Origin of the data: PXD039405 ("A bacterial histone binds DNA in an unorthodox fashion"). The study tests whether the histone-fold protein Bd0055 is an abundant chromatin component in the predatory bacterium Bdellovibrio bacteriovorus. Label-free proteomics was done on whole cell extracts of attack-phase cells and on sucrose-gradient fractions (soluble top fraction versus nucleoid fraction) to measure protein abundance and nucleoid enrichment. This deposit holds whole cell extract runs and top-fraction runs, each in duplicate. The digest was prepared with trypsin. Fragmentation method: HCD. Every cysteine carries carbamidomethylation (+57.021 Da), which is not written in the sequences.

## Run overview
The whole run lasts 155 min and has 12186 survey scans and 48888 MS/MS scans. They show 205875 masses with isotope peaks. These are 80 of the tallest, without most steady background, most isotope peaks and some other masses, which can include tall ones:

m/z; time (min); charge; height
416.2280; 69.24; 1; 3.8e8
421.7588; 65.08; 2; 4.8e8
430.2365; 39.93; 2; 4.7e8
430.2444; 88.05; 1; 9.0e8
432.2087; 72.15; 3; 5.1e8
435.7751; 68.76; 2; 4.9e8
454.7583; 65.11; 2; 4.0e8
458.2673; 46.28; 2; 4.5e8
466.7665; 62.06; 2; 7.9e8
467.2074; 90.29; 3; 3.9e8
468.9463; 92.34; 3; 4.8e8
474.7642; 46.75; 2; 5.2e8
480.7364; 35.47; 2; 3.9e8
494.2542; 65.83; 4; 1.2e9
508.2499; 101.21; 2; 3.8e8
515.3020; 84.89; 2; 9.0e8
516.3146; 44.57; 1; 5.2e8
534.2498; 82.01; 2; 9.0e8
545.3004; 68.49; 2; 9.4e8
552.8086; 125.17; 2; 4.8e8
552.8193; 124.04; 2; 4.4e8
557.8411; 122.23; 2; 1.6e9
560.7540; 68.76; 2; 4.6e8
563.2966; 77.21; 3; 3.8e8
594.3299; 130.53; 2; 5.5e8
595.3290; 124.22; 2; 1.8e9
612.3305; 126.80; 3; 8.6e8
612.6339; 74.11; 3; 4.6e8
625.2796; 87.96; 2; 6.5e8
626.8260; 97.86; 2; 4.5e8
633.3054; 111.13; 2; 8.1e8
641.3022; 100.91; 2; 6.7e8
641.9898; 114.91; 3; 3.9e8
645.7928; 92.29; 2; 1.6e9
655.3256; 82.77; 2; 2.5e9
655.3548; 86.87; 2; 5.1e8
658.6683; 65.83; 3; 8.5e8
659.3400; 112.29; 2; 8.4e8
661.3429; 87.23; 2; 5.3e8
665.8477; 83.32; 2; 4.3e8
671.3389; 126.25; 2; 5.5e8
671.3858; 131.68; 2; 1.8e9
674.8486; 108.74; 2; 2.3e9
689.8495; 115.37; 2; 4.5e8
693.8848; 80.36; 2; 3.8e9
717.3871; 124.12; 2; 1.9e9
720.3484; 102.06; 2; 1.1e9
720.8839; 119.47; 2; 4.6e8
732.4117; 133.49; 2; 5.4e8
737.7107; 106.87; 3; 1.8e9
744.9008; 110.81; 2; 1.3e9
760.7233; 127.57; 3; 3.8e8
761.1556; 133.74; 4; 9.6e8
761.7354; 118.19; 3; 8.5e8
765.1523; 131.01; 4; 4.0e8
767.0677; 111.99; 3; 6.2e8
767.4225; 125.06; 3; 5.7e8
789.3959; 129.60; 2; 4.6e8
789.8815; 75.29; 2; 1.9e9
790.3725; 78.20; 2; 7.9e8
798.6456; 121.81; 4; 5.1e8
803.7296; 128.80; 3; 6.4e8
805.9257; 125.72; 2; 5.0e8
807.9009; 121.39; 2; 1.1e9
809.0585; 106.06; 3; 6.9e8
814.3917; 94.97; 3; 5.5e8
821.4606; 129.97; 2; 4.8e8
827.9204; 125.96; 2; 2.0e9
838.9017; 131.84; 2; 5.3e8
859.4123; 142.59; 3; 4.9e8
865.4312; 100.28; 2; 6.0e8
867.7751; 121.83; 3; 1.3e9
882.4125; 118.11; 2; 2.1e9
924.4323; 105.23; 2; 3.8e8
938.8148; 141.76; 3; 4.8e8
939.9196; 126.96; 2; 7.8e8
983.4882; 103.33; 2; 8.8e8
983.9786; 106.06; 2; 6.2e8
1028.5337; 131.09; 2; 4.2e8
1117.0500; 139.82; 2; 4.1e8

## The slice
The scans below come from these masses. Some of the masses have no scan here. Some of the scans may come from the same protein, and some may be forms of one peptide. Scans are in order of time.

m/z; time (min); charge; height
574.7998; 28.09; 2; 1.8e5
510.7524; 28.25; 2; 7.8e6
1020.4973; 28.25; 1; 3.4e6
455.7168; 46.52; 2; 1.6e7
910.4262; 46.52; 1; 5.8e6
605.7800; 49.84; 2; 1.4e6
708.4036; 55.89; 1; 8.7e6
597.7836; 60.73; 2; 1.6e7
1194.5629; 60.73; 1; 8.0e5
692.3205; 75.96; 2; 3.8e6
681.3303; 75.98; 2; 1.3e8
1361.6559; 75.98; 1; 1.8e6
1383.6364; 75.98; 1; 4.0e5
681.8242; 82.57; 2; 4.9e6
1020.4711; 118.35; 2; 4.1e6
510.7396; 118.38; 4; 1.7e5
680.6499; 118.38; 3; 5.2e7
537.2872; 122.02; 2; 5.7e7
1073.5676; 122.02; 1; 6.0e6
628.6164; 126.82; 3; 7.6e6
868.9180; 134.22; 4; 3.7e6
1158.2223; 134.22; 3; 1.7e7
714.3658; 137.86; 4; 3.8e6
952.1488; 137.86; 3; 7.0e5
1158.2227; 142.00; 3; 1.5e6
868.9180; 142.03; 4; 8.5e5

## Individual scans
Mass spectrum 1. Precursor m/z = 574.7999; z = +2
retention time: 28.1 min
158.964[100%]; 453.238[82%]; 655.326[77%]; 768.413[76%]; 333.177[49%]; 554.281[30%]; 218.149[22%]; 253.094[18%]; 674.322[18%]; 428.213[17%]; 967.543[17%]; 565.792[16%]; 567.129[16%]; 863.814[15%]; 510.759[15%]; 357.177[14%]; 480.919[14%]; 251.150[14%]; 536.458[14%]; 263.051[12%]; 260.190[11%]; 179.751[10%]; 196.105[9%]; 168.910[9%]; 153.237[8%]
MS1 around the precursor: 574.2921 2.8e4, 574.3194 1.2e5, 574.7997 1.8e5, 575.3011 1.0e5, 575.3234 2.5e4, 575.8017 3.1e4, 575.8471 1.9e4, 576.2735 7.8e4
First choice: KDHLTGAHNR [99%]
From: diguanylate cyclase (Bd1434, Q6MN29)
Annotated peaks: 453.238 = y8^2; 655.326 = y6; 768.413 = y7; 554.281 = y5; 253.094 = DH internal; 565.792 = parent-H2O^2; 510.759 = y9^2; 251.150 = HL internal

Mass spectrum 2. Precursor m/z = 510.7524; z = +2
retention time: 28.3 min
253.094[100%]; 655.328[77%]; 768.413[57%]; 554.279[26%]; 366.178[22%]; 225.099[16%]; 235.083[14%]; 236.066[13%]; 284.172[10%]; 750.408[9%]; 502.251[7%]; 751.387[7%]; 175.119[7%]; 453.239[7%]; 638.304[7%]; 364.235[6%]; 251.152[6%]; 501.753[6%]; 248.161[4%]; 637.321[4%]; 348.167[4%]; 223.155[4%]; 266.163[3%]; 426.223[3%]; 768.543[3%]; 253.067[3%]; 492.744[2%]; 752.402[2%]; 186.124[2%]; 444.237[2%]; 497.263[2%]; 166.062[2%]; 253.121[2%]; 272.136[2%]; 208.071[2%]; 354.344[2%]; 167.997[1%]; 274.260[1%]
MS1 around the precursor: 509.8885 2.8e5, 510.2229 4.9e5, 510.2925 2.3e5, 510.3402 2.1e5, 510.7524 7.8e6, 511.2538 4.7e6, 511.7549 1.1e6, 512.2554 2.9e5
Compared with scan 1, this peptide measures about 128.09 Da lighter. Shared peaks include scan 1's y5, y6, y7 and y8^2.
First choice: DHLTGAHNR [99%]
From: diguanylate cyclase (Bd1434, Q6MN29)
Annotated peaks: 253.094 = b2; 655.328 = y6; 768.413 = y7; 554.279 = y5; 366.178 = b3; 225.099 = a2; 235.083 = b2-H2O; 750.408 = y7-H2O; 751.387 = y7-NH3; 175.119 = y1; 453.239 = y8^2; 638.304 = y6-NH3; 251.152 = HL internal; 637.321 = y6-H2O; 348.167 = b3-H2O; 223.155 = HL-CO internal; 426.223 = y3; 444.237 = y8-H2O^2; 497.263 = y4; 272.136 = y2-NH3

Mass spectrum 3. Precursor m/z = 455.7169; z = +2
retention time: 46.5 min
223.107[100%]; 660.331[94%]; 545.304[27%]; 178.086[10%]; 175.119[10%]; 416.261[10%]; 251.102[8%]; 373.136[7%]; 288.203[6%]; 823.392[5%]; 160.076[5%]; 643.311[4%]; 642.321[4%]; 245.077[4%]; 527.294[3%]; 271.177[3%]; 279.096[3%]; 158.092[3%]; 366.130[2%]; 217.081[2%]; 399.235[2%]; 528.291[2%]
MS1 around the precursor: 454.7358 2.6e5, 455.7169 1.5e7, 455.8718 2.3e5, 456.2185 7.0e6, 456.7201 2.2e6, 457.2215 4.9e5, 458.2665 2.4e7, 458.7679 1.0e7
First choice: SYDEQIR [99%]
From: diguanylate cyclase (Bd1434, Q6MN29)
Annotated peaks: 223.107 = a2; 660.331 = y5; 545.304 = y4; 175.119 = y1; 416.261 = y3; 251.102 = b2; 373.136 = DEQ internal; 288.203 = y2; 823.392 = y6; 642.321 = y5-H2O; 245.077 = DE internal; 527.294 = y4-H2O; 271.177 = y2-NH3; 279.096 = YD internal; 158.092 = y1-NH3; 366.130 = b3; 217.081 = DE-CO internal; 399.235 = y3-NH3

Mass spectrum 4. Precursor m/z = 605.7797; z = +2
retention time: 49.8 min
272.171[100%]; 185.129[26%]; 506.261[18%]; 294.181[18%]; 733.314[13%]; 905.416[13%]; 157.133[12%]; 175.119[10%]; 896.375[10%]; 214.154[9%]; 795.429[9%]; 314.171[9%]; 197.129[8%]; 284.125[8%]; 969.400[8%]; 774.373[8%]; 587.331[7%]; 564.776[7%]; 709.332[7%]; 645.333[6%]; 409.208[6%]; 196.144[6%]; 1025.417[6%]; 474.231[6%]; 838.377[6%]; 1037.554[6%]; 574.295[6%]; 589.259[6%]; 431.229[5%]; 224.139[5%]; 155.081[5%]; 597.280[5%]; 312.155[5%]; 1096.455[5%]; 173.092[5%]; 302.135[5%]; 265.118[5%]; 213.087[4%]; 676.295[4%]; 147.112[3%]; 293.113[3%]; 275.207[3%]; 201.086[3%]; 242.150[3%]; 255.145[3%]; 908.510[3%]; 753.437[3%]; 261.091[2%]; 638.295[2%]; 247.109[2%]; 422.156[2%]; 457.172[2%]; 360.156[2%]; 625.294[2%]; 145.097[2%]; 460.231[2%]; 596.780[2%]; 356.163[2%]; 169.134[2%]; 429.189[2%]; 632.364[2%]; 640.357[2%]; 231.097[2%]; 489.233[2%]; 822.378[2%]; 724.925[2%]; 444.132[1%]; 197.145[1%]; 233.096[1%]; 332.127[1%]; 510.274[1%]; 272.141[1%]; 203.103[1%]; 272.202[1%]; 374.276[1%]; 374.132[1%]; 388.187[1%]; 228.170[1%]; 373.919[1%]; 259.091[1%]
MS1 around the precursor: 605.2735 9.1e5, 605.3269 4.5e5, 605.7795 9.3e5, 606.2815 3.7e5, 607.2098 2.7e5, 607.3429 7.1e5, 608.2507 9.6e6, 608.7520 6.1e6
First choice: IAEYGSDSDPR picked at isotope +1 [90%]
From: Serine protein kinase (prkA, Q6MR70)
Annotated peaks: 272.171 = y2; 185.129 = b2; 733.314 = y7; 157.133 = a2; 175.119 = y1; 896.375 = y8; 314.171 = b3; 1025.417 = y9; 474.231 = y4; 589.259 = y5; 1096.455 = y10; 265.118 = EY-CO internal; 213.087 = DP internal; 676.295 = y6; 293.113 = EY internal; 201.086 = AE internal; 255.145 = y2-NH3
Probably co-isolated: ATEIYEEVKK, 2+, precursor 605.32. Ions: 147.112 = y1; 173.092 = b2; 275.207 = y2; 302.135 = b3; 374.276 = y3; 632.364 = y5; 795.429 = y6; 908.510 = y7; 1037.554 = y8

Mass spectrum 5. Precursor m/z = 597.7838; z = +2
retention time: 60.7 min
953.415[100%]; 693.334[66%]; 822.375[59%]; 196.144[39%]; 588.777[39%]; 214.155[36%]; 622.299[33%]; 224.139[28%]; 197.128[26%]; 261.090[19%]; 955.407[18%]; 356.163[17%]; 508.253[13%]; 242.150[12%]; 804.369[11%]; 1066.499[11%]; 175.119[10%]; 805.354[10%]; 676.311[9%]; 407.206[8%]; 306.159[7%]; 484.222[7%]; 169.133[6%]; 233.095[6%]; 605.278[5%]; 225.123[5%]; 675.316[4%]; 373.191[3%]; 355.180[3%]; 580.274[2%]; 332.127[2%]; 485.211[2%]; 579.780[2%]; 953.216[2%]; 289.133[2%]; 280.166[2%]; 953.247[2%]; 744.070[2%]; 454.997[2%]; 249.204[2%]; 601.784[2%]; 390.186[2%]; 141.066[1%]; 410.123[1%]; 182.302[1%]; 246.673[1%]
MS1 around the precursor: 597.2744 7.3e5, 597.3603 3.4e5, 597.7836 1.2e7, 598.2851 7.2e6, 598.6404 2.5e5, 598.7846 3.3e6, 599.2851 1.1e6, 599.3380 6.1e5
First choice: QLMEANTTMR [99%]
From: diguanylate cyclase (Bd1434, Q6MN29)
Annotated peaks: 953.415 = y8; 693.334 = y6; 822.375 = y7; 588.777 = parent-H2O^2; 214.155 = a2; 622.299 = y5; 224.139 = b2-H2O; 261.090 = ME internal; 356.163 = b3-NH3; 508.253 = y4; 242.150 = b2; 804.369 = y7-H2O; 1066.499 = y9; 175.119 = y1; 805.354 = y7-NH3; 676.311 = y6-NH3; 407.206 = y3; 306.159 = y2; 484.222 = b4-H2O; 233.095 = TM internal; 225.123 = b2-NH3; 373.191 = b3; 355.180 = b3-H2O; 332.127 = MEA internal; 485.211 = b4-NH3; 289.133 = y2-NH3

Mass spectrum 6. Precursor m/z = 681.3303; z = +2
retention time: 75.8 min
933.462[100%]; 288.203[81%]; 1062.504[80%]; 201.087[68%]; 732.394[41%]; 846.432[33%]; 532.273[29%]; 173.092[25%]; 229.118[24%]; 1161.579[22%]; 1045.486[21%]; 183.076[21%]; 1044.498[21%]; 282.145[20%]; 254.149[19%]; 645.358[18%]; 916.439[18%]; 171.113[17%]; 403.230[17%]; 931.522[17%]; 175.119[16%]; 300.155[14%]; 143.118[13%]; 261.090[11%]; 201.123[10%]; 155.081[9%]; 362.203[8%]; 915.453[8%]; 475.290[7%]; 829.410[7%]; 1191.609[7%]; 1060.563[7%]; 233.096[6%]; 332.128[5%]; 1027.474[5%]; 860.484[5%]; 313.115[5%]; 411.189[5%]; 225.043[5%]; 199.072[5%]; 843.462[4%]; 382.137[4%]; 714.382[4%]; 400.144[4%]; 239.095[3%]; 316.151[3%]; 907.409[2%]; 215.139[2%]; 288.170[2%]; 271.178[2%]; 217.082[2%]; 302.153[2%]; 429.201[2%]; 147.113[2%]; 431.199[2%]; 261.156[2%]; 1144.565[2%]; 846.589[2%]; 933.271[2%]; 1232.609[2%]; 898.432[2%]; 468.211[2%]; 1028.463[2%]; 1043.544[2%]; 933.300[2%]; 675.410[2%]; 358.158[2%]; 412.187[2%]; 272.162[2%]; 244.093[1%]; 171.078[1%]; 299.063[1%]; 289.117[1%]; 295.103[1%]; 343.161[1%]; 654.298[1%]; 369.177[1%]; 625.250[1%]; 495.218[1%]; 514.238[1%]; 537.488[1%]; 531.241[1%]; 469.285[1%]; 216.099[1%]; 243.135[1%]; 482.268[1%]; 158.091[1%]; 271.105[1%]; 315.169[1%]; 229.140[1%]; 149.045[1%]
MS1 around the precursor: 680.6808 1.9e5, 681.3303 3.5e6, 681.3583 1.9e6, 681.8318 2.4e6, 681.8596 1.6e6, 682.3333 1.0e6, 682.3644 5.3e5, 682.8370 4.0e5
First choice: EAVESNSIEDLR [99%]
From: diguanylate cyclase (Bd1434, Q6MN29)
Annotated peaks: 933.462 = y8; 288.203 = y2; 1062.504 = y9; 201.087 = b2; 732.394 = y6; 846.432 = y7; 532.273 = y4; 173.092 = a2; 229.118 = VE internal; 1161.579 = y10; 1045.486 = y9-NH3; 183.076 = b2-H2O; 1044.498 = y9-H2O; 282.145 = b3-H2O; 645.358 = y5; 916.439 = y8-NH3; 403.230 = y3; 175.119 = y1; 300.155 = b3; 201.123 = SI internal; 915.453 = y8-H2O; 829.410 = y7-NH3; 411.189 = b4-H2O; 199.072 = ES-H2O internal; 714.382 = y6-H2O; 316.151 = VES internal; 215.139 = IE-CO internal; 271.178 = y2-NH3; 217.082 = ES internal; 429.201 = b4; 1232.609 = y11; 358.158 = IED internal; 272.162 = a3; 243.135 = IE internal; 158.091 = y1-NH3; 315.169 = NSI internal
Probably co-isolated: AVMEAQGSILTNK, 2+, precursor 681.36. Ions: 147.113 = y1; 171.113 = b2; 261.156 = y2; 302.153 = b3; 362.203 = y3; 431.199 = b4; 475.290 = y4; 860.484 = y8; 931.522 = y9; 1060.563 = y10; 1191.609 = y11

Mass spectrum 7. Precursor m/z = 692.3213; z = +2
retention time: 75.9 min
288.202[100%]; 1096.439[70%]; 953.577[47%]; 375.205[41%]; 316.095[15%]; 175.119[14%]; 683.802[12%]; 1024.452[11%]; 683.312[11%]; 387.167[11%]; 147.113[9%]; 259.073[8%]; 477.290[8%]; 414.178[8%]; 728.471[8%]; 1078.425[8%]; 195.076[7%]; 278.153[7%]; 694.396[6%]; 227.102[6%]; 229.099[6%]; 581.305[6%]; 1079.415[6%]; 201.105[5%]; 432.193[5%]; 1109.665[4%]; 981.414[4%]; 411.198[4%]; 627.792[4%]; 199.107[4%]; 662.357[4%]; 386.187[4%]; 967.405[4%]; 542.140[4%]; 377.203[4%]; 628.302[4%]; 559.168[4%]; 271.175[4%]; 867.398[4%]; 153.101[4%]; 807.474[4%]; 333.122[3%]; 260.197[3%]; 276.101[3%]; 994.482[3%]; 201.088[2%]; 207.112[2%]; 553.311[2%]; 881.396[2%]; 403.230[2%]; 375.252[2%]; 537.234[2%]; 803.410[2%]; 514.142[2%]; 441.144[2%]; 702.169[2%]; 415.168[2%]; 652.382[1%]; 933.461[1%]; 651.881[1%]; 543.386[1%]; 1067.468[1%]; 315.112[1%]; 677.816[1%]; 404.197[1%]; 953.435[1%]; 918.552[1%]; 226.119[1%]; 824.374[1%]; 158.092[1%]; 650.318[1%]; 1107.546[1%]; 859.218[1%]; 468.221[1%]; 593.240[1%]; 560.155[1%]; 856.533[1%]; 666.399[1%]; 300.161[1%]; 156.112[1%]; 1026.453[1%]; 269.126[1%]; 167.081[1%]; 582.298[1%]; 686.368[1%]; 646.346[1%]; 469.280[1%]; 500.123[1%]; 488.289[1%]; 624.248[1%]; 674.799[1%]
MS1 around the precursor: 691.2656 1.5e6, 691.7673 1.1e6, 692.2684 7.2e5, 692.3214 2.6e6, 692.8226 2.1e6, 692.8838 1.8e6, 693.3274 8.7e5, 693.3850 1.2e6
Compared with scan 6, the neutral mass is about 21.98 Da heavier. The peaks in common include that scan's b2, y1, y2, y3 and y8.
First choice: EAVESNSIEDLR with a sodium ion in place of a proton (+21.982 Da); the site is not settled [90%]
From: diguanylate cyclase (Bd1434, Q6MN29)
Annotated peaks: 288.202 = y2; 1096.439 = b10; 175.119 = y1; 683.802 = parent-NH3^2; 683.312 = parent-H2O^2; 1078.425 = b10-H2O; 1079.415 = b10-NH3; 981.414 = b9; 271.175 = y2-NH3; 201.088 = b2; 403.230 = y3; 933.461 = y8; 1067.468 = y9-NH3; 158.092 = y1-NH3

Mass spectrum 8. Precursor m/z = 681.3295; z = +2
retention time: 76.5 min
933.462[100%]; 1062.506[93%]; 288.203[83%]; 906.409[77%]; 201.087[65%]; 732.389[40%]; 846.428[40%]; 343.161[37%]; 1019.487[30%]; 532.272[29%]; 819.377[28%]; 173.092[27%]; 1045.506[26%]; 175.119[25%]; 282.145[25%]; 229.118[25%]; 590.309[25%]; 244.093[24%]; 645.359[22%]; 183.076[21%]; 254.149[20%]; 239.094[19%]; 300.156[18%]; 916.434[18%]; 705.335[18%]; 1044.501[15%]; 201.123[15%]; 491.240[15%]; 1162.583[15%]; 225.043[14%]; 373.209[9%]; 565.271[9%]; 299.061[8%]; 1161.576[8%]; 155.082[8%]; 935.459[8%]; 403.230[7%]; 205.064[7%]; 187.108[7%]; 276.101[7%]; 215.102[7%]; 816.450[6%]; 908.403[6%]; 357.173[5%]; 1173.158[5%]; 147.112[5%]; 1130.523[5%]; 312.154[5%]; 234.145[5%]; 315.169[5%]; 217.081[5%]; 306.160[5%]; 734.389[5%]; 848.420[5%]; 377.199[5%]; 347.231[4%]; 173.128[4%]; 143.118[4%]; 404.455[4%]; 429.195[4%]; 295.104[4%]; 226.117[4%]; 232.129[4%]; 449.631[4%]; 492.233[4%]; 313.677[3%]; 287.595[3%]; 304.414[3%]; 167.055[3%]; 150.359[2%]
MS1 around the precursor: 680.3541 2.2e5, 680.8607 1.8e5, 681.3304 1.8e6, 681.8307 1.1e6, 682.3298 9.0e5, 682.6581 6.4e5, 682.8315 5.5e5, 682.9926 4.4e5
The same precursor as scan 6. Shared peaks include scan 6's y3, y4, y5, y6, y7, y8, y9 and y10.
First choice: EAVESNSIEDLR [99%]
From: diguanylate cyclase (Bd1434, Q6MN29)
Annotated peaks: 933.462 = y8; 1062.506 = y9; 288.203 = y2; 201.087 = b2; 732.389 = y6; 846.428 = y7; 532.272 = y4; 173.092 = a2; 175.119 = y1; 282.145 = b3-H2O; 229.118 = VE internal; 645.359 = y5; 183.076 = b2-H2O; 300.156 = b3; 916.434 = y8-NH3; 1044.501 = y9-H2O; 201.123 = SI internal; 1161.576 = y10; 403.230 = y3; 315.169 = NSI internal; 217.081 = ES internal; 173.128 = SI-CO internal; 429.195 = b4

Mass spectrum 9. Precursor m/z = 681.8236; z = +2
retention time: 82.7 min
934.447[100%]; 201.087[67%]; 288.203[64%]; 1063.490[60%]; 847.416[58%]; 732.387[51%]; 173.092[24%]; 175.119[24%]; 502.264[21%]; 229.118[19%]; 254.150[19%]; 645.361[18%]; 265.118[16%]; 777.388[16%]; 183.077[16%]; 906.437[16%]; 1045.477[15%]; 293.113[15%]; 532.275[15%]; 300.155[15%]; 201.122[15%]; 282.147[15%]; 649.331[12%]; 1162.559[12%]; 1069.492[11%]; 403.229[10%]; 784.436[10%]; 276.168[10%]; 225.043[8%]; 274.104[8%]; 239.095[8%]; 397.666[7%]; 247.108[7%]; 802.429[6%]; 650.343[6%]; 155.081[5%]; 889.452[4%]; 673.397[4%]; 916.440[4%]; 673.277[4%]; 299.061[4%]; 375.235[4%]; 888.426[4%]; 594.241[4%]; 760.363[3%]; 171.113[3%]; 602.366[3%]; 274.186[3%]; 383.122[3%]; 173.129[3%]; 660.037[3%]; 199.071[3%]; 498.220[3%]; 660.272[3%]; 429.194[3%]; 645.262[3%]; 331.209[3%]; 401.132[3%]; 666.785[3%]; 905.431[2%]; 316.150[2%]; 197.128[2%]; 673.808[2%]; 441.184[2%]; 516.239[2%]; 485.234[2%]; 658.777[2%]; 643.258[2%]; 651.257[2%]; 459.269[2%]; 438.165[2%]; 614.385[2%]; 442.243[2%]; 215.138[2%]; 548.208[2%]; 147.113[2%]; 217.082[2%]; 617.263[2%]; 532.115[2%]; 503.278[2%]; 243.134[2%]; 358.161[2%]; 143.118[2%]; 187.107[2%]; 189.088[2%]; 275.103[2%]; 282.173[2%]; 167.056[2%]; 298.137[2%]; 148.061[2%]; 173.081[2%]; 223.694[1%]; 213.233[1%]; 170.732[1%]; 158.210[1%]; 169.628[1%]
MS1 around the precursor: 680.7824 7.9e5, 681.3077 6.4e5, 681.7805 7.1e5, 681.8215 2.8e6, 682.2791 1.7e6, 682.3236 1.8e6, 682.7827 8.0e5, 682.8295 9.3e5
Compared with scan 6, this peptide measures about 0.99 Da heavier. Shared peaks include scan 6's b3, b4, y1, y2, y3, y4, y5 and y6. Shifted by that mass: that scan's y7 to 847.416, y8 to 934.447, y9 to 1063.490, y10 to 1162.559.
First choice: EAVESN(+0.98)SIEDLR [99%]
From: diguanylate cyclase (Bd1434, Q6MN29)
Annotated peaks: 934.447 = y8; 201.087 = b2; 288.203 = y2; 1063.490 = y9; 847.416 = y7; 732.387 = y6; 173.092 = a2; 175.119 = y1; 229.118 = VE internal; 645.361 = y5; 183.077 = b2-H2O; 1045.477 = y9-H2O; 532.275 = y4; 300.155 = b3; 201.122 = SI internal; 282.147 = b3-H2O; 1162.559 = y10; 403.229 = y3; 916.440 = y8-H2O; 171.113 = AV internal; 173.129 = SI-CO internal; 199.071 = ES-H2O internal; 498.220 = b5-H2O; 429.194 = b4; 316.150 = VES internal; 215.138 = IE-CO internal; 217.082 = ES internal; 243.134 = IE internal; 358.161 = IED internal; 143.118 = AV-CO internal; 189.088 = ES-CO internal; 298.137 = VES-H2O internal

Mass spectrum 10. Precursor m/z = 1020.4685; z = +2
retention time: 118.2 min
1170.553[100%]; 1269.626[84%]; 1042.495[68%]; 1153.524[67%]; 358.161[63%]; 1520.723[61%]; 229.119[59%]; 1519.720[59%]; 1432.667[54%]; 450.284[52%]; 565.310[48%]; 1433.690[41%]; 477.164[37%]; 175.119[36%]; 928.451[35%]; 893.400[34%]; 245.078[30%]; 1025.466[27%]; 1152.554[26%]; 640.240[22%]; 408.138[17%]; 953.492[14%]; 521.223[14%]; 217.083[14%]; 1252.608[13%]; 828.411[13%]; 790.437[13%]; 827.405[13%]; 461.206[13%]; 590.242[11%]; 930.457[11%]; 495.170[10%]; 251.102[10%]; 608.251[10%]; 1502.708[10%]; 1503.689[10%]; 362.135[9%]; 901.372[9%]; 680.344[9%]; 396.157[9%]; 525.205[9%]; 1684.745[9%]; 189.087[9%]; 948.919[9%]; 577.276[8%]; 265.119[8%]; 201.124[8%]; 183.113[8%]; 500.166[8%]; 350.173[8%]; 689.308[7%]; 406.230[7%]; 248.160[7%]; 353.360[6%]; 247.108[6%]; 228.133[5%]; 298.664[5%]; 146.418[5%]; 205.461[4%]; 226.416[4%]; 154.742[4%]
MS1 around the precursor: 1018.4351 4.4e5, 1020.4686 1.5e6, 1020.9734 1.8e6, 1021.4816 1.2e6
First choice: IDEYSYVQNTFDDFKR [99%]
From: diguanylate cyclase (Bd1434, Q6MN29)
Annotated peaks: 1170.553 = y9; 1269.626 = y10; 1042.495 = y8; 1153.524 = y9-NH3; 358.161 = b3; 1520.723 = y12 M+1; 229.119 = b2; 1519.720 = y12; 450.284 = y3; 565.310 = y4; 175.119 = y1; 928.451 = y7; 245.078 = DE internal; 1025.466 = y8-NH3; 1152.554 = y9-H2O; 408.138 = DEY internal; 521.223 = b4; 217.083 = DE-CO internal; 1252.608 = y10-NH3; 828.411 = y6 M+1; 827.405 = y6; 590.242 = b5-H2O; 495.170 = DEYS internal; 251.102 = YS internal; 608.251 = b5; 1502.708 = y12-NH3; 680.344 = y5; 201.124 = a2; 350.173 = SYV internal; 228.133 = VQ internal

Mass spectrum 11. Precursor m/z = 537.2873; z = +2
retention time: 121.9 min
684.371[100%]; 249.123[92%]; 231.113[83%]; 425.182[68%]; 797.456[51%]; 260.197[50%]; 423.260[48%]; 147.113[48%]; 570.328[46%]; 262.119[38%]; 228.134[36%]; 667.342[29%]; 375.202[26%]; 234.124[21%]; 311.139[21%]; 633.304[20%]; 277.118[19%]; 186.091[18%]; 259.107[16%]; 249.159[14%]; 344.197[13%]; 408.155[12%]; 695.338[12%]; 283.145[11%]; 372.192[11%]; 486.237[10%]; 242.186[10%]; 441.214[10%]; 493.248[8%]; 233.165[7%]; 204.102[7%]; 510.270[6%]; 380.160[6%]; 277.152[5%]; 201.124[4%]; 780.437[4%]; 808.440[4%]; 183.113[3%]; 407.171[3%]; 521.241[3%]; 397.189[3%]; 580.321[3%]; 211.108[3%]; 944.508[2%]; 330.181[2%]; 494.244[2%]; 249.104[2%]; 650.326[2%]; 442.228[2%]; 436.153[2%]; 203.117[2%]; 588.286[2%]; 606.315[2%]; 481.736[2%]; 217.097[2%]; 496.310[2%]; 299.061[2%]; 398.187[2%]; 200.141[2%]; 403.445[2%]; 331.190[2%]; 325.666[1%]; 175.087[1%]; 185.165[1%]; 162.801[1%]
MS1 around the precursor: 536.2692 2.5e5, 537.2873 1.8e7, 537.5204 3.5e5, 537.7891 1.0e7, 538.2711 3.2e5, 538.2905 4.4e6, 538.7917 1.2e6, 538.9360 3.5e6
First choice: EFINFYLK [99%]
From: diguanylate cyclase (Bd1434, Q6MN29)
Annotated peaks: 684.371 = y5; 249.123 = a2; 425.182 = NFY internal; 797.456 = y6; 260.197 = y2; 423.260 = y3; 147.113 = y1; 570.328 = y4; 262.119 = NF internal; 228.134 = IN internal; 667.342 = y5-NH3; 375.202 = FIN internal; 234.124 = NF-CO internal; 311.139 = FY internal; 633.304 = b5-H2O; 277.118 = b2; 259.107 = b2-H2O; 283.145 = FY-CO internal; 372.192 = b3-H2O; 486.237 = b4-H2O; 242.186 = y2-H2O; 277.152 = y4-NH3^2; 200.141 = IN-CO internal

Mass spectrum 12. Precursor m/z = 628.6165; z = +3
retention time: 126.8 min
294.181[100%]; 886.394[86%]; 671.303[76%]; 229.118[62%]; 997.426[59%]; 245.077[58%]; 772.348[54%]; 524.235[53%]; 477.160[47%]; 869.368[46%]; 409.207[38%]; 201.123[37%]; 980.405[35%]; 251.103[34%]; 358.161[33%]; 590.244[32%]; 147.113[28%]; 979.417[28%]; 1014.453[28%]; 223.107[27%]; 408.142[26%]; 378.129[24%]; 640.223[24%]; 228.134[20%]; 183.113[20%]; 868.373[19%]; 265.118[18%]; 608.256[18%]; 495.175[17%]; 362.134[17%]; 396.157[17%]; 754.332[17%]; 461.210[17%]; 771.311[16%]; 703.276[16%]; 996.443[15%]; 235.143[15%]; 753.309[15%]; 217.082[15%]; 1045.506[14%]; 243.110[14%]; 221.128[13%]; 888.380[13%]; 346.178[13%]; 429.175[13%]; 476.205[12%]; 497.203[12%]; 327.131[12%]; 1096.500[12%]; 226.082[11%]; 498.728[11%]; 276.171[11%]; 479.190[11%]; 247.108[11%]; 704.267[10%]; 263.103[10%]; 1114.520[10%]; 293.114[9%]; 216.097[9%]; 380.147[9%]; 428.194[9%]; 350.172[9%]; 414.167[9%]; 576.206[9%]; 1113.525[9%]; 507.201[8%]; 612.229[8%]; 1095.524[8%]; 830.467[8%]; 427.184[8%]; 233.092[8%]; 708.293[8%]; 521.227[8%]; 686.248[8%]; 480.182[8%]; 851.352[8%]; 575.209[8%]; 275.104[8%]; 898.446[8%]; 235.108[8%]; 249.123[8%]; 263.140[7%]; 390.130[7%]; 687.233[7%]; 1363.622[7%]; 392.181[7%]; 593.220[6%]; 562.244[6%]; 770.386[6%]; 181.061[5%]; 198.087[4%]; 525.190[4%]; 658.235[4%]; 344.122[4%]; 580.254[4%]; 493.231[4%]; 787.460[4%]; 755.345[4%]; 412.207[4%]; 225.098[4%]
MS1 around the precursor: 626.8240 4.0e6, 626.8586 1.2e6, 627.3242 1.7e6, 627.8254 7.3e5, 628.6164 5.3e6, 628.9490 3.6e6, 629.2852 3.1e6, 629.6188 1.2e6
Compared with scan 10, the neutral mass is about 156.09 Da lighter. The peaks in common include that scan's b2, b3, b4 and b5. Shifted by that mass: scan 10's y3 to 294.181 (y2 here), y4 to 409.207 (y3 here), y6 to 671.303 (y5 here), y7 to 772.348 (y6 here), y8 to 886.394 (y7 here).
First choice: IDEYSYVQNTFDDFK [99%]
From: diguanylate cyclase (Bd1434, Q6MN29)
Annotated peaks: 294.181 = y2; 886.394 = y7; 671.303 = y5; 229.118 = b2; 997.426 = y8-NH3; 245.077 = DE internal; 772.348 = y6; 524.235 = y4; 869.368 = y7-NH3; 409.207 = y3; 201.123 = a2; 251.103 = YS internal; 358.161 = b3; 590.244 = b5-H2O; 147.113 = y1; 1014.453 = y8; 223.107 = YS-CO internal; 408.142 = DEY internal; 378.129 = FDD internal; 228.134 = VQ internal; 265.118 = EY-CO internal; 608.256 = b5; 495.175 = DEYS internal; 362.134 = EYS-H2O internal; 396.157 = YSY-H2O internal; 996.443 = y8-H2O; 235.143 = YV-CO internal; 753.309 = b6-H2O; 217.082 = DE-CO internal; 243.110 = QN internal; 221.128 = TF-CO internal; 1096.500 = y9-NH3; 498.728 = y8-H2O^2; 276.171 = y2-H2O; 263.103 = FD internal; 1114.520 = y9 M+1; 293.114 = EY internal; 216.097 = NT internal; 380.147 = EYS internal; 350.172 = SYV internal; 414.167 = YSY internal; 1113.525 = y9; 233.092 = YS-H2O internal; 521.227 = b4; 275.104 = EY-H2O internal; 235.108 = FD-CO internal; 249.123 = TF internal; 263.140 = YV internal; 390.130 = DEY-H2O internal; 1363.622 = y11; 392.181 = y3-NH3; 198.087 = NT-H2O internal; 493.231 = a4

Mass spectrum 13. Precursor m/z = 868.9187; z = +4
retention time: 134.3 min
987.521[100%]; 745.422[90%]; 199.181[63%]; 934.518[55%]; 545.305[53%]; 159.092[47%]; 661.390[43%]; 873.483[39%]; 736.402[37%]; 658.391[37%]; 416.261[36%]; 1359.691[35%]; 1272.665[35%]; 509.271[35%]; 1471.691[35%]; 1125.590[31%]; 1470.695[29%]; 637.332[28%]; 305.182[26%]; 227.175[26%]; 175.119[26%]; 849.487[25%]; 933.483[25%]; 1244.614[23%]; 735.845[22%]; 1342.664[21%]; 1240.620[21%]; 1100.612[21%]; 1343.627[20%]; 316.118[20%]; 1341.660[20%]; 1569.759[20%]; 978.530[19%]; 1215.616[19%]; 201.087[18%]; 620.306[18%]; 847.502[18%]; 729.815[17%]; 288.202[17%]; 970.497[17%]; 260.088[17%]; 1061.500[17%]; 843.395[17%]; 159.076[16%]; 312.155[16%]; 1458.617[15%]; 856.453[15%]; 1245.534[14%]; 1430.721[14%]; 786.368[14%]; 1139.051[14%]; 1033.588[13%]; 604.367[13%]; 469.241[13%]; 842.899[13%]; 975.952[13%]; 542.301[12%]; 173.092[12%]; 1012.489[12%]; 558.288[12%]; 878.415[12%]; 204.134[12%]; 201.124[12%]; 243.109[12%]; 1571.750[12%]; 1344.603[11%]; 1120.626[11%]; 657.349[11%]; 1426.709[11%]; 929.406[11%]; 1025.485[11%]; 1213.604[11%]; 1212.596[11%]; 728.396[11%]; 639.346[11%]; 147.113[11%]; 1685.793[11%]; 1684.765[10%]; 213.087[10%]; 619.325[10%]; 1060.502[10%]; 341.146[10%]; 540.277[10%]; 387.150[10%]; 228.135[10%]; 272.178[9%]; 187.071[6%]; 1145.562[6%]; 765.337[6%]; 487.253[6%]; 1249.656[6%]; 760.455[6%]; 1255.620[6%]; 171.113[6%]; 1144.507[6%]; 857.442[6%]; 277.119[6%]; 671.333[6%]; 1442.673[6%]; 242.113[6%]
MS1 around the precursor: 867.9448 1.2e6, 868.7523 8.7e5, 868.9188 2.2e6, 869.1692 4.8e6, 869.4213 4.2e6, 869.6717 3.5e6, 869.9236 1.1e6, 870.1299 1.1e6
First choice: IIWEFADHLSEEVDAEASASGDINQSLEQLR [99%]
From: diguanylate cyclase (Bd1434, Q6MN29)
Annotated peaks: 987.521 = y8; 745.422 = y6; 199.181 = a2; 545.305 = y4; 159.092 = immonium W; 873.483 = y7; 658.391 = y5; 416.261 = y3; 1359.691 = y12; 1272.665 = y11; 1471.691 = b12 M+1; 1125.590 = b9; 1470.695 = b12; 227.175 = b2; 175.119 = y1; 735.845 = b12^2; 1342.664 = y12-NH3; 1100.612 = y9; 1341.660 = b11; 1569.759 = b13; 1215.616 = y10; 201.087 = AE internal; 288.202 = y2; 970.497 = y8-NH3; 260.088 = SGD internal; 843.395 = b14^2 M+1; 159.076 = AS internal; 856.453 = y7-NH3; 1430.721 = y13; 842.899 = b14^2; 542.301 = b4; 173.092 = AE-CO internal; 1012.489 = b8; 878.415 = b15^2; 201.124 = LS internal; 243.109 = NQ internal; 1571.750 = y15-NH3; 1213.604 = b10 M+1; 1212.596 = b10; 728.396 = y6-NH3; 1684.765 = b14; 387.150 = DAEA internal; 228.135 = IN internal; 187.071 = AD internal; 1255.620 = y11-NH3; 277.119 = EF internal; 671.333 = b11^2
Probably co-isolated: WLAQGTLYPDVIESVSSVGGSVTIK, 3+, precursor 869.46. Ions: 147.113 = y1; 604.367 = y6; 661.390 = y7; 760.455 = y8; 933.483 = b8; 934.518 = y10; 1033.588 = y11; 1120.626 = y12; 1145.562 = b10; 1249.656 = y13

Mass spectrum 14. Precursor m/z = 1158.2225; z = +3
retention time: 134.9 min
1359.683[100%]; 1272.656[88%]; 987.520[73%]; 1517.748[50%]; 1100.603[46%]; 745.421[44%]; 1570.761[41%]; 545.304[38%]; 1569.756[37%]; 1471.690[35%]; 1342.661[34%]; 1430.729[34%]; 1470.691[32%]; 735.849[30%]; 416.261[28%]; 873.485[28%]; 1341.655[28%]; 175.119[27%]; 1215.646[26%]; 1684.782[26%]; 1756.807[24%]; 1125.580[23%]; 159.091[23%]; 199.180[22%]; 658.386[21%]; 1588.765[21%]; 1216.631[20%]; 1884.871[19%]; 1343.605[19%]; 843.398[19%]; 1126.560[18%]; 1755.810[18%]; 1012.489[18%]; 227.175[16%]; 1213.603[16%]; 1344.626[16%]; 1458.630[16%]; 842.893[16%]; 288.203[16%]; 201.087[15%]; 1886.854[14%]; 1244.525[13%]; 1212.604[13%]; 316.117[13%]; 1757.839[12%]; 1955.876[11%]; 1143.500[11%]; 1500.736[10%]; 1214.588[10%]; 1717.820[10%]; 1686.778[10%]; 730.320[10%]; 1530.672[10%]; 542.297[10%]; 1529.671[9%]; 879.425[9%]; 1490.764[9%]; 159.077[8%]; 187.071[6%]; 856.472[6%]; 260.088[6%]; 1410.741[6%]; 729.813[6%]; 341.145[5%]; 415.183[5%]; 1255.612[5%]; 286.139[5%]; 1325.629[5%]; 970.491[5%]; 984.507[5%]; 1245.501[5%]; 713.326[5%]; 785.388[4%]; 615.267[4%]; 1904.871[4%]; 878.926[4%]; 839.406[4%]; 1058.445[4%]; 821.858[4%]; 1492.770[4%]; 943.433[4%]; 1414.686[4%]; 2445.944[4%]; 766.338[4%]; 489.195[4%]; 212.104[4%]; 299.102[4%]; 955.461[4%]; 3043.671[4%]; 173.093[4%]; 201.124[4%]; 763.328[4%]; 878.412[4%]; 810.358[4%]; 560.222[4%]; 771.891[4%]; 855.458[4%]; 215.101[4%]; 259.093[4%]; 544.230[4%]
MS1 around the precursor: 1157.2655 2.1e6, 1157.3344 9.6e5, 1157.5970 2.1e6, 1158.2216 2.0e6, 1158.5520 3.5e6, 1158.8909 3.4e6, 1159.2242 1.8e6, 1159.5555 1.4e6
Same neutral mass as scan 13, at another charge. Recurring here: scan 13's y5, y6, y7, y8, y9, y11, y12 and y13.
First choice: IIWEFADHLSEEVDAEASASGDINQSLEQLR [99%]
From: diguanylate cyclase (Bd1434, Q6MN29)
Annotated peaks: 1359.683 = y12; 1272.656 = y11; 987.520 = y8; 1517.748 = y14; 1100.603 = y9; 745.421 = y6; 1570.761 = y15-H2O; 545.304 = y4; 1569.756 = b13; 1471.690 = b12 M+1; 1342.661 = y12-NH3; 1430.729 = y13; 1470.691 = b12; 735.849 = b12^2; 416.261 = y3; 873.485 = y7; 1341.655 = b11; 175.119 = y1; 1215.646 = y10; 1684.782 = b14; 1756.807 = b15 M+1; 1125.580 = b9; 159.091 = immonium W; 199.180 = a2; 658.386 = y5; 1884.871 = b16; 843.398 = b14^2 M+1; 1755.810 = b15; 1012.489 = b8; 227.175 = b2; 1213.603 = b10 M+1; 842.893 = b14^2; 288.203 = y2; 201.087 = AE internal; 1886.854 = y18-NH3; 1212.604 = b10; 1955.876 = b17; 1500.736 = y14-NH3; 1717.820 = y16; 542.297 = b4; 159.077 = AS internal; 187.071 = AD internal; 260.088 = SGD internal; 415.183 = EVDA internal; 1255.612 = y11-NH3; 286.139 = VDA internal; 970.491 = y8-NH3; 785.388 = b13^2; 173.093 = AE-CO internal; 201.124 = LS internal; 878.412 = b15^2; 855.458 = y7-H2O; 215.101 = VD internal; 259.093 = EE internal

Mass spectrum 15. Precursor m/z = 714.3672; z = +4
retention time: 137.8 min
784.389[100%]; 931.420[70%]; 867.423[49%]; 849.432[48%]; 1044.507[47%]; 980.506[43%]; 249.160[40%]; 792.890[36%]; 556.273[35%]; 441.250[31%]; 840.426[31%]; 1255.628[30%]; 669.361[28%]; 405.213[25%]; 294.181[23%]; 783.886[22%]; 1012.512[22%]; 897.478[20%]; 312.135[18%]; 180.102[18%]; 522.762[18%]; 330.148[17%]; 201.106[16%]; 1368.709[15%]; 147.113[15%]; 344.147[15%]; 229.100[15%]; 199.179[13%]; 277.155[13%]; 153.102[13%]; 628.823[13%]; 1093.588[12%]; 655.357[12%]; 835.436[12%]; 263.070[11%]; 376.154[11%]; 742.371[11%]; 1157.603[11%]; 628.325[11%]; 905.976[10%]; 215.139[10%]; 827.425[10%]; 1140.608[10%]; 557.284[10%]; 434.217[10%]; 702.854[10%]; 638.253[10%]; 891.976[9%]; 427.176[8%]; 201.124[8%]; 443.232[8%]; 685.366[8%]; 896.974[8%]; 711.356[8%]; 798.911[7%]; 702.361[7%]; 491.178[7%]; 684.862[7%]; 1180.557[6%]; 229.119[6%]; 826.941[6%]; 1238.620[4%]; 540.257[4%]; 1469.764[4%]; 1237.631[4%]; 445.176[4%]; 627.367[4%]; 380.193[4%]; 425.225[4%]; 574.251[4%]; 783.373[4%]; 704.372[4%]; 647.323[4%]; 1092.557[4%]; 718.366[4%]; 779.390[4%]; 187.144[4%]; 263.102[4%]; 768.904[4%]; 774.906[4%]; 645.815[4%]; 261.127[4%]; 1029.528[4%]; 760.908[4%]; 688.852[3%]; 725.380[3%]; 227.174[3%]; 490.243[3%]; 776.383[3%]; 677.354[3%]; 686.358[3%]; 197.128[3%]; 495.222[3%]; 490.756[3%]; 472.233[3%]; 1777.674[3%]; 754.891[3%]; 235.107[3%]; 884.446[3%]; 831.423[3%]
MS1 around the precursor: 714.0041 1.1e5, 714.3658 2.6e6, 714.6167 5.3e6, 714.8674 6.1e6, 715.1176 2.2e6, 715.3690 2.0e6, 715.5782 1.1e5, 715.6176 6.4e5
First choice: YLQLHEIDKDPMTLIIM(+15.99)DIDFFK [99%]
From: diguanylate cyclase (Bd1434, Q6MN29)
Annotated peaks: 784.389 = b6; 931.420 = y7; 867.423 = y7-CH4SO; 849.432 = b14^2; 1044.507 = y8; 980.506 = y8-CH4SO; 249.160 = a2; 792.890 = b13^2; 556.273 = y4; 441.250 = y3; 840.426 = b14-H2O^2; 1255.628 = b10; 669.361 = y5; 405.213 = b3; 294.181 = y2; 783.886 = b13-H2O^2; 1012.512 = b8; 897.478 = b7; 312.135 = PMT-H2O internal; 522.762 = y8^2; 330.148 = PMT internal; 201.106 = PM-CO internal; 147.113 = y1; 344.147 = DID internal; 229.100 = PM internal; 199.179 = LI-CO internal; 277.155 = b2; 628.823 = b10^2 M+1; 1093.588 = y9-CH4SO; 655.357 = b5; 263.070 = M(+15.99)D internal; 376.154 = IM(+15.99)D internal; 742.371 = b12^2; 1157.603 = y9; 628.325 = b10^2; 905.976 = b15^2; 215.139 = TL internal; 1140.608 = b9; 201.124 = ID-CO internal; 443.232 = PMTL internal; 896.974 = b15-H2O^2; 491.178 = M(+15.99)DID internal; 229.119 = ID internal; 1238.620 = b10-NH3; 1237.631 = b10-H2O; 445.176 = DPMT internal; 380.193 = LHE internal; 187.144 = TL-CO internal; 263.102 = DF internal; 261.127 = IM(+15.99) internal; 227.174 = LI internal; 677.354 = y11-H2O^2; 686.358 = y11^2; 197.128 = TL-H2O internal; 495.222 = HEID internal; 490.756 = y8-CH4SO^2; 235.107 = DF-CO internal

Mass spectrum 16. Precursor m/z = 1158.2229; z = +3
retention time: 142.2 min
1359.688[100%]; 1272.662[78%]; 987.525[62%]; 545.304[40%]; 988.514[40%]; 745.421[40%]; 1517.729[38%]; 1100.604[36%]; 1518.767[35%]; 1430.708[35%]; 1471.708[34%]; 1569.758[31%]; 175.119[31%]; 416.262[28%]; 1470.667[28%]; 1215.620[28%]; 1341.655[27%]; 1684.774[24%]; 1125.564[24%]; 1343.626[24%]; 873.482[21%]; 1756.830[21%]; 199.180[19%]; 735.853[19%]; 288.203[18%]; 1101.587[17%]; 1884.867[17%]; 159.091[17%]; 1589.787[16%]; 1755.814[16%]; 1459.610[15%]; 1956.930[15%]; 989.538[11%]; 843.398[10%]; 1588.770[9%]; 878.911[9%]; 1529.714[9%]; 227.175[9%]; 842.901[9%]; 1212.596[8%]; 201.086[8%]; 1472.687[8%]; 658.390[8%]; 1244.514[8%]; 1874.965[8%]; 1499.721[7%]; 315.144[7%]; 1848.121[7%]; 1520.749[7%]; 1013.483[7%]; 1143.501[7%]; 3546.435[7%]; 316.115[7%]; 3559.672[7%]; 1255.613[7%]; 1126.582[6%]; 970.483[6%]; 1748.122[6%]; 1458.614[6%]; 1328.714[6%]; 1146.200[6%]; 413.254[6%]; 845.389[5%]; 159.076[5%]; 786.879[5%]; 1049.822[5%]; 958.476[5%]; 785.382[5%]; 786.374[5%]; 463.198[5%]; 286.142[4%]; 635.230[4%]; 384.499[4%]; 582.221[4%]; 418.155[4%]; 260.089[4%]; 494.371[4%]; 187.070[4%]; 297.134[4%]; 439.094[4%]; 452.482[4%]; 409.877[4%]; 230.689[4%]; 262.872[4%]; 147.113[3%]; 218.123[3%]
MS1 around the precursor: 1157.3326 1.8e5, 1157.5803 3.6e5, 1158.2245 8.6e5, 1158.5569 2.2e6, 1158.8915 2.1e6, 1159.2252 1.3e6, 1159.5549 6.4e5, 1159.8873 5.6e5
Same neutral mass as scan 13, in a different charge state, but 8 min later. Recurring here: that scan's y6, y7, y8, y9, y10, y11, y12 and y13.
First choice: IIWEFADHLSEEVDAEASASGDINQSLEQLR [99%]
From: diguanylate cyclase (Bd1434, Q6MN29)
Annotated peaks: 1359.688 = y12; 1272.662 = y11; 987.525 = y8; 545.304 = y4; 745.421 = y6; 1517.729 = y14; 1100.604 = y9; 1430.708 = y13; 1569.758 = b13; 175.119 = y1; 416.262 = y3; 1470.667 = b12; 1215.620 = y10; 1341.655 = b11; 1684.774 = b14; 1125.564 = b9; 873.482 = y7; 1756.830 = b15 M+1; 199.180 = a2; 735.853 = b12^2; 288.203 = y2; 1884.867 = b16; 159.091 = immonium W; 1589.787 = y15 M+1; 1755.814 = b15; 843.398 = b14^2 M+1; 1588.770 = y15; 227.175 = b2; 842.901 = b14^2; 1212.596 = b10; 201.086 = AE internal; 658.390 = y5; 1499.721 = y14-H2O; 316.115 = DAE internal; 1255.613 = y11-NH3; 970.483 = y8-NH3; 413.254 = b3; 159.076 = AS internal; 786.879 = y15-NH3^2 M+1; 785.382 = b13^2; 786.374 = y15-NH3^2; 463.198 = WEF internal; 286.142 = VDA internal; 260.089 = SGD internal; 187.070 = AD internal

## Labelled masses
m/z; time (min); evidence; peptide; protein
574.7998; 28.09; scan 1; KDHLTGAHNR; diguanylate cyclase (Q6MN29)
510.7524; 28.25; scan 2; DHLTGAHNR; diguanylate cyclase (Q6MN29)
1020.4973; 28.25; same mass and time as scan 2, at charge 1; DHLTGAHNR; diguanylate cyclase (Q6MN29)
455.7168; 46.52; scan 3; SYDEQIR; diguanylate cyclase (Q6MN29)
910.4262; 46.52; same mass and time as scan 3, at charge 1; SYDEQIR; diguanylate cyclase (Q6MN29)
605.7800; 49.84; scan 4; IAEYGSDSDPR picked at isotope +1; prkA
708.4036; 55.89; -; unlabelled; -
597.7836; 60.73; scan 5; QLMEANTTMR; diguanylate cyclase (Q6MN29)
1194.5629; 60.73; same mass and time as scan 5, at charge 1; QLMEANTTMR; diguanylate cyclase (Q6MN29)
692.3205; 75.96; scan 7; EAVESNSIEDLR and a sodium ion in place of a proton (+21.982 Da), position not fixed by the fragments; diguanylate cyclase (Q6MN29)
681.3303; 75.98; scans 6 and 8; EAVESNSIEDLR; diguanylate cyclase (Q6MN29)
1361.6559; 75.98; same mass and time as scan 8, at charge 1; EAVESNSIEDLR; diguanylate cyclase (Q6MN29)
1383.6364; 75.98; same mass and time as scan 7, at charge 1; EAVESNSIEDLR, carrying a sodium ion in place of a proton (+21.982 Da) at an undetermined site; diguanylate cyclase (Q6MN29)
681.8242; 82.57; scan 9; EAVESN(+0.98)SIEDLR; diguanylate cyclase (Q6MN29)
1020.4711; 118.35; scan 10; IDEYSYVQNTFDDFKR; diguanylate cyclase (Q6MN29)
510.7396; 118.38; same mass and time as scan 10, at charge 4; IDEYSYVQNTFDDFKR; diguanylate cyclase (Q6MN29)
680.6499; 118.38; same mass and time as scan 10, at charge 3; IDEYSYVQNTFDDFKR; diguanylate cyclase (Q6MN29)
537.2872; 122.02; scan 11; EFINFYLK; diguanylate cyclase (Q6MN29)
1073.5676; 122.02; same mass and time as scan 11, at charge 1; EFINFYLK; diguanylate cyclase (Q6MN29)
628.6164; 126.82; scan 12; IDEYSYVQNTFDDFK; diguanylate cyclase (Q6MN29)
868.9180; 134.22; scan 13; IIWEFADHLSEEVDAEASASGDINQSLEQLR; diguanylate cyclase (Q6MN29)
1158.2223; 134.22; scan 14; IIWEFADHLSEEVDAEASASGDINQSLEQLR; diguanylate cyclase (Q6MN29)
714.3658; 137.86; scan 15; YLQLHEIDKDPMTLIIM(+15.99)DIDFFK; diguanylate cyclase (Q6MN29)
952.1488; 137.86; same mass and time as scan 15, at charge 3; YLQLHEIDKDPMTLIIM(+15.99)DIDFFK; diguanylate cyclase (Q6MN29)
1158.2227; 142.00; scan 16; IIWEFADHLSEEVDAEASASGDINQSLEQLR; diguanylate cyclase (Q6MN29)
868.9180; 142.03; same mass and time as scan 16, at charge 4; IIWEFADHLSEEVDAEASASGDINQSLEQLR; diguanylate cyclase (Q6MN29)

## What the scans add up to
- Scans 1, 2, 3, 5, 6, 7, 8, 9, 10, 11, 12, 13, 14, 15 and 16: 10 peptides of diguanylate cyclase (Bd1434, Q6MN29). These scans cover residues 134-192, 197-204, 230-249, 251-257 and 259-281 of its 408 residues.